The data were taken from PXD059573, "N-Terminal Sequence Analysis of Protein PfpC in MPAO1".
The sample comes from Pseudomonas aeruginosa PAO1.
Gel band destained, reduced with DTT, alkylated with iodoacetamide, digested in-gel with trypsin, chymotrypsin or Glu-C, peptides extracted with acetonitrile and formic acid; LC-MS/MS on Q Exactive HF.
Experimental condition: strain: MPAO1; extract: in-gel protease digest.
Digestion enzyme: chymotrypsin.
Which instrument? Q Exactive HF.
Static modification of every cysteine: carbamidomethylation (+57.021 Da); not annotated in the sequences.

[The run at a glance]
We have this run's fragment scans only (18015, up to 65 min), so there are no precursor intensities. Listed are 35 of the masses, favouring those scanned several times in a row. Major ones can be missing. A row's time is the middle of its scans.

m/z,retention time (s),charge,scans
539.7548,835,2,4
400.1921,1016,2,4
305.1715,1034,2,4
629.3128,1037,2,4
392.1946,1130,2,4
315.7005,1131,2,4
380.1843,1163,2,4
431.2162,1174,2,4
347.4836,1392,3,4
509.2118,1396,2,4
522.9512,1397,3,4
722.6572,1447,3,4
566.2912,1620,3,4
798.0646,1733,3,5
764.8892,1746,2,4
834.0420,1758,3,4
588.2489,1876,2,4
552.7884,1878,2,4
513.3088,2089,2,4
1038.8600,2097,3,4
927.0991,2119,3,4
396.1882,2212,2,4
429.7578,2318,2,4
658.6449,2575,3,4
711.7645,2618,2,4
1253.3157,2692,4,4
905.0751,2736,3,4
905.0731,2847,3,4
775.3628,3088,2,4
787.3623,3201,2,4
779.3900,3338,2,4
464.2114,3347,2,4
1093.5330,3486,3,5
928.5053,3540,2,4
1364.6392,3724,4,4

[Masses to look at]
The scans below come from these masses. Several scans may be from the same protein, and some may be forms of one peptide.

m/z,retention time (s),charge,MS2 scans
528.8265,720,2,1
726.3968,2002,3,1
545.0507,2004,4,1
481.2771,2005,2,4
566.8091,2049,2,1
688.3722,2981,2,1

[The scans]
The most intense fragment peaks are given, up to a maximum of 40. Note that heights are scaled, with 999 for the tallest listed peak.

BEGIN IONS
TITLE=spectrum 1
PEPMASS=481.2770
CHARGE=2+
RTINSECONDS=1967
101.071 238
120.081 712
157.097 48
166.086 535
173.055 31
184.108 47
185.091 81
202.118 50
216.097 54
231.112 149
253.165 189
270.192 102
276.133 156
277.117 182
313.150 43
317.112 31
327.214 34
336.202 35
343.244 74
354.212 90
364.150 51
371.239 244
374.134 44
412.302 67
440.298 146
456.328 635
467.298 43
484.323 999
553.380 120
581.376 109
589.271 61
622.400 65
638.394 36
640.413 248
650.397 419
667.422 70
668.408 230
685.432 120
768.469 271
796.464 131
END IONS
First choice: IRTLPSQF 99%
Source protein: Putative 2C-like protein phosphatase (PA4673.14, C6JW52)
Annotated peaks: 101.071 is imm(Q); 120.081 is imm(F); 157.097 is int PS-28; 166.086 is y1; 185.091 is int PS; 216.097 is int SQ; 253.165 is b2-17; 270.192 is b2; 276.133 is y2-18; 277.117 is y2-17; 313.150 is int PSQ; 343.244 is a3; 354.212 is b3-17; 364.150 is y3-17; 371.239 is b3; 456.328 is a4; 467.298 is b4-17; 484.323 is b4; 553.380 is a5; 581.376 is b5; 640.413 is a6; 650.397 is b6-18; 668.408 is b6; 768.469 is a7; 796.464 is b7

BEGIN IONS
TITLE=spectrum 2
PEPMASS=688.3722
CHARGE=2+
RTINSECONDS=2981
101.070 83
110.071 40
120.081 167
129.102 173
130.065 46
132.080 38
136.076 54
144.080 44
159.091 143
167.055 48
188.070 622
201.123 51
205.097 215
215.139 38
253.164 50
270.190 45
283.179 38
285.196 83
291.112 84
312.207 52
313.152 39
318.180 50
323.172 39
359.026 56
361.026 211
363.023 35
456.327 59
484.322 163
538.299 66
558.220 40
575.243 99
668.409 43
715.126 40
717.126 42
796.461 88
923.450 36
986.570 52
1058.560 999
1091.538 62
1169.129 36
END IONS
Relative to scan 1, the neutral mass is about 414.19 Da heavier. Shared peaks include that scan's b2, b4, b6 and b7.
First choice: IRTLPSQFDIW 99%
Source protein: Putative 2C-like protein phosphatase (PA4673.14, C6JW52)
Annotated peaks: 101.070 is imm(Q); 120.081 is imm(F); 159.091 is imm(W); 205.097 is y1; 215.139 is int TL; 253.164 is b2-17; 270.190 is b2; 318.180 is y2; 456.327 is a4; 484.322 is b4; 575.243 is int PSQFD; 668.409 is b6; 796.461 is b7; 1058.560 is b9

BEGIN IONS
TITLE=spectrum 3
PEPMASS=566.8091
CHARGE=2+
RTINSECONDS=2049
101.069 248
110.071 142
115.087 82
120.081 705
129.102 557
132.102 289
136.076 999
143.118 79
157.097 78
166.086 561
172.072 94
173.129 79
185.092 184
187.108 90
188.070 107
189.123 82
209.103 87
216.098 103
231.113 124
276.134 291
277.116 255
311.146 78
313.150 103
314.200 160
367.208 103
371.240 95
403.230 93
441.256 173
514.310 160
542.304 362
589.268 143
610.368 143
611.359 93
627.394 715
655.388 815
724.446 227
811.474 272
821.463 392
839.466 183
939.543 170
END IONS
Against scan 1, the neutral mass is about 171.06 Da heavier. Recurring here: that scan's y1. Shifted by that mass: scan 1's b2 to 441.256 (b4 here), b3 to 542.304 (b5 here), b4 to 655.388 (b6 here), b6 to 839.466 (b8 here).
First choice: GNIRTLPSQF 99%
Source protein: Putative 2C-like protein phosphatase (PA4673.14, C6JW52)
Annotated peaks: 120.081 is imm(F); 166.086 is y1; 172.072 is b2; 276.134 is y2-18; 277.116 is y2-17; 313.150 is int PSQ; 371.240 is int IRT; 441.256 is b4; 514.310 is a5; 542.304 is b5; 627.394 is a6; 655.388 is b6; 811.474 is a8; 821.463 is b8-18; 839.466 is b8

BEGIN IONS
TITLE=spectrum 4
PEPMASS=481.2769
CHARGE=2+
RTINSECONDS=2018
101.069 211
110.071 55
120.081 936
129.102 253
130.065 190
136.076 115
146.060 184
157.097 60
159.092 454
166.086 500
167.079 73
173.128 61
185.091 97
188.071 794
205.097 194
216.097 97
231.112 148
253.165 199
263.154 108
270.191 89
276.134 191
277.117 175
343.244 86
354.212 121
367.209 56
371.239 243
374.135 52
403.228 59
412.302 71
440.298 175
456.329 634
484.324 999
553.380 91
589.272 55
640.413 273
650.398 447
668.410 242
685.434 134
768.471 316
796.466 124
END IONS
Same precursor as scan 1. Shared peaks include scan 1's b2, b3, b4, b6, b7 and y1.
First choice: IRTLPSQF 99%
Source protein: Putative 2C-like protein phosphatase (PA4673.14, C6JW52)
Annotated peaks: 120.081 is imm(F); 157.097 is int PS-28; 166.086 is y1; 167.079 is int PS-18; 185.091 is int PS; 216.097 is int SQ; 253.165 is b2-17; 270.191 is b2; 276.134 is y2-18; 277.117 is y2-17; 343.244 is a3; 354.212 is b3-17; 371.239 is b3; 456.329 is a4; 484.324 is b4; 640.413 is a6; 650.398 is b6-18; 668.410 is b6; 768.471 is a7; 796.466 is b7

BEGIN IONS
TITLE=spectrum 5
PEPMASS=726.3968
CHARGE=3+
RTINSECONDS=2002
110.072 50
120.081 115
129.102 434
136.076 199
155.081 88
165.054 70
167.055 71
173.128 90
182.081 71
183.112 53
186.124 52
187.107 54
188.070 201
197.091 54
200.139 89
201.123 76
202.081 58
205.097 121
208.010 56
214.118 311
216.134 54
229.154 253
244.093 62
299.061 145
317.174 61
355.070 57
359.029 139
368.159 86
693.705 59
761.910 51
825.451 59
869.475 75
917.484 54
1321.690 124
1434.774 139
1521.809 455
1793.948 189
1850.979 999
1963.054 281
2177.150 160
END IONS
First choice: VNLGGSKSISISVAR[Methyl]GGGRGSGF 20%; alternatively VNLGGSKSISISVARGGGR[Methyl]GSGF 15%; alternatively anything else 65%
The peaks do not settle the modification site.
Source protein: Keratin, type II cytoskeletal 1 (KRT1, P04264, Homo sapiens) (or a close relative), a common contaminant, if the peptide is right
Annotated peaks (first sequence): 120.081 is imm(F); 173.128 is int SI-28; 183.112 is int SI-18; 186.124 is a2; 187.107 is int SV; 197.091 is b2-17; 201.123 is int SI; 202.081 is int GGS; 205.097 is y2-18; 214.118 is b2; 216.134 is int SK; 825.451 is y17(2+); 1321.690 is y14; 1434.774 is y15; 1521.809 is y16; 1793.948 is y19; 1850.979 is y20

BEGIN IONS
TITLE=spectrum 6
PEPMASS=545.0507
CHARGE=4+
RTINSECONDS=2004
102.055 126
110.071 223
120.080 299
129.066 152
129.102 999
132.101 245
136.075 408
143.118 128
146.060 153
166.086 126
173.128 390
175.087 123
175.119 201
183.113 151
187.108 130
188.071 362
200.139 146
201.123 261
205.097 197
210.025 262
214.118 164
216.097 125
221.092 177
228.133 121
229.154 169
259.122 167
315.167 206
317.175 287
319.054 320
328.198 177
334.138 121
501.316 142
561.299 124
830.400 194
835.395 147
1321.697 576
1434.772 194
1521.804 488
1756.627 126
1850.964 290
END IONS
First choice: VNLGGSKSISISVAR[Methyl]GGGRGSGF 20%; alternatively VNLGGSKSISISVARGGGR[Methyl]GSGF 20%; alternatively anything else 60%
The peaks do not settle the modification site.
Source protein: Keratin, type II cytoskeletal 1 (KRT1, P04264, Homo sapiens) (or a close relative), a common contaminant, if the peptide is right
Annotated peaks (first sequence): 120.080 is imm(F); 166.086 is y1; 205.097 is y2-18; 214.118 is b2; 228.133 is int LGG; 315.167 is int LGGS; 561.299 is y12(2+); 1321.697 is y14; 1434.772 is y15; 1521.804 is y16; 1850.964 is y20

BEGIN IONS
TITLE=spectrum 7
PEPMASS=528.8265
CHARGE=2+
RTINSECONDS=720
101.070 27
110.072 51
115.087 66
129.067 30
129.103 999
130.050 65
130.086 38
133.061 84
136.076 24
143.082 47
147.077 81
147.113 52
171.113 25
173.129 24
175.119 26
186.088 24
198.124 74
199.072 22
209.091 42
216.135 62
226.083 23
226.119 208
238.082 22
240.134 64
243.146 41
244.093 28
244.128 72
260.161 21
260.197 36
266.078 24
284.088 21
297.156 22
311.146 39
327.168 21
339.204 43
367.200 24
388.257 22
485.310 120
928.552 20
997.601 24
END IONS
First choice: KSEKVPQLK 99%
Source protein: Putative 2C-like protein phosphatase (PA4673.14, C6JW52)
Annotated peaks: 101.070 is imm(Q); 129.103 is y1-18; 130.086 is y1-17; 147.113 is y1; 198.124 is b2-18; 216.135 is b2; 260.197 is y2; 327.168 is b3-18; 388.257 is y3; 485.310 is y4; 928.552 is y8

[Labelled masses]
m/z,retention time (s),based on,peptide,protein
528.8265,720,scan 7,KSEKVPQLK,Putative 2C-like protein phosphatase (C6JW52)
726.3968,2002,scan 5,VNLGGSKSISISVAR[Methyl]GGGRGSGF (only a guess),"KRT1 of Homo sapiens (or a close relative), a contaminant, if the peptide is right"
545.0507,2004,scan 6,VNLGGSKSISISVAR[Methyl]GGGRGSGF (only a guess),"KRT1 of Homo sapiens (or a close relative), a contaminant, if the peptide is right"
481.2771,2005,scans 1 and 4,IRTLPSQF,Putative 2C-like protein phosphatase (C6JW52)
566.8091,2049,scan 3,GNIRTLPSQF,Putative 2C-like protein phosphatase (C6JW52)
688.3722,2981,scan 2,IRTLPSQFDIW,Putative 2C-like protein phosphatase (C6JW52)

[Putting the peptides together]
- Scans 1, 2, 3, 4 and 7: 4 peptides of Putative 2C-like protein phosphatase (PA4673.14, C6JW52). These scans cover residues 271-283 and 349-357 of its 365 residues.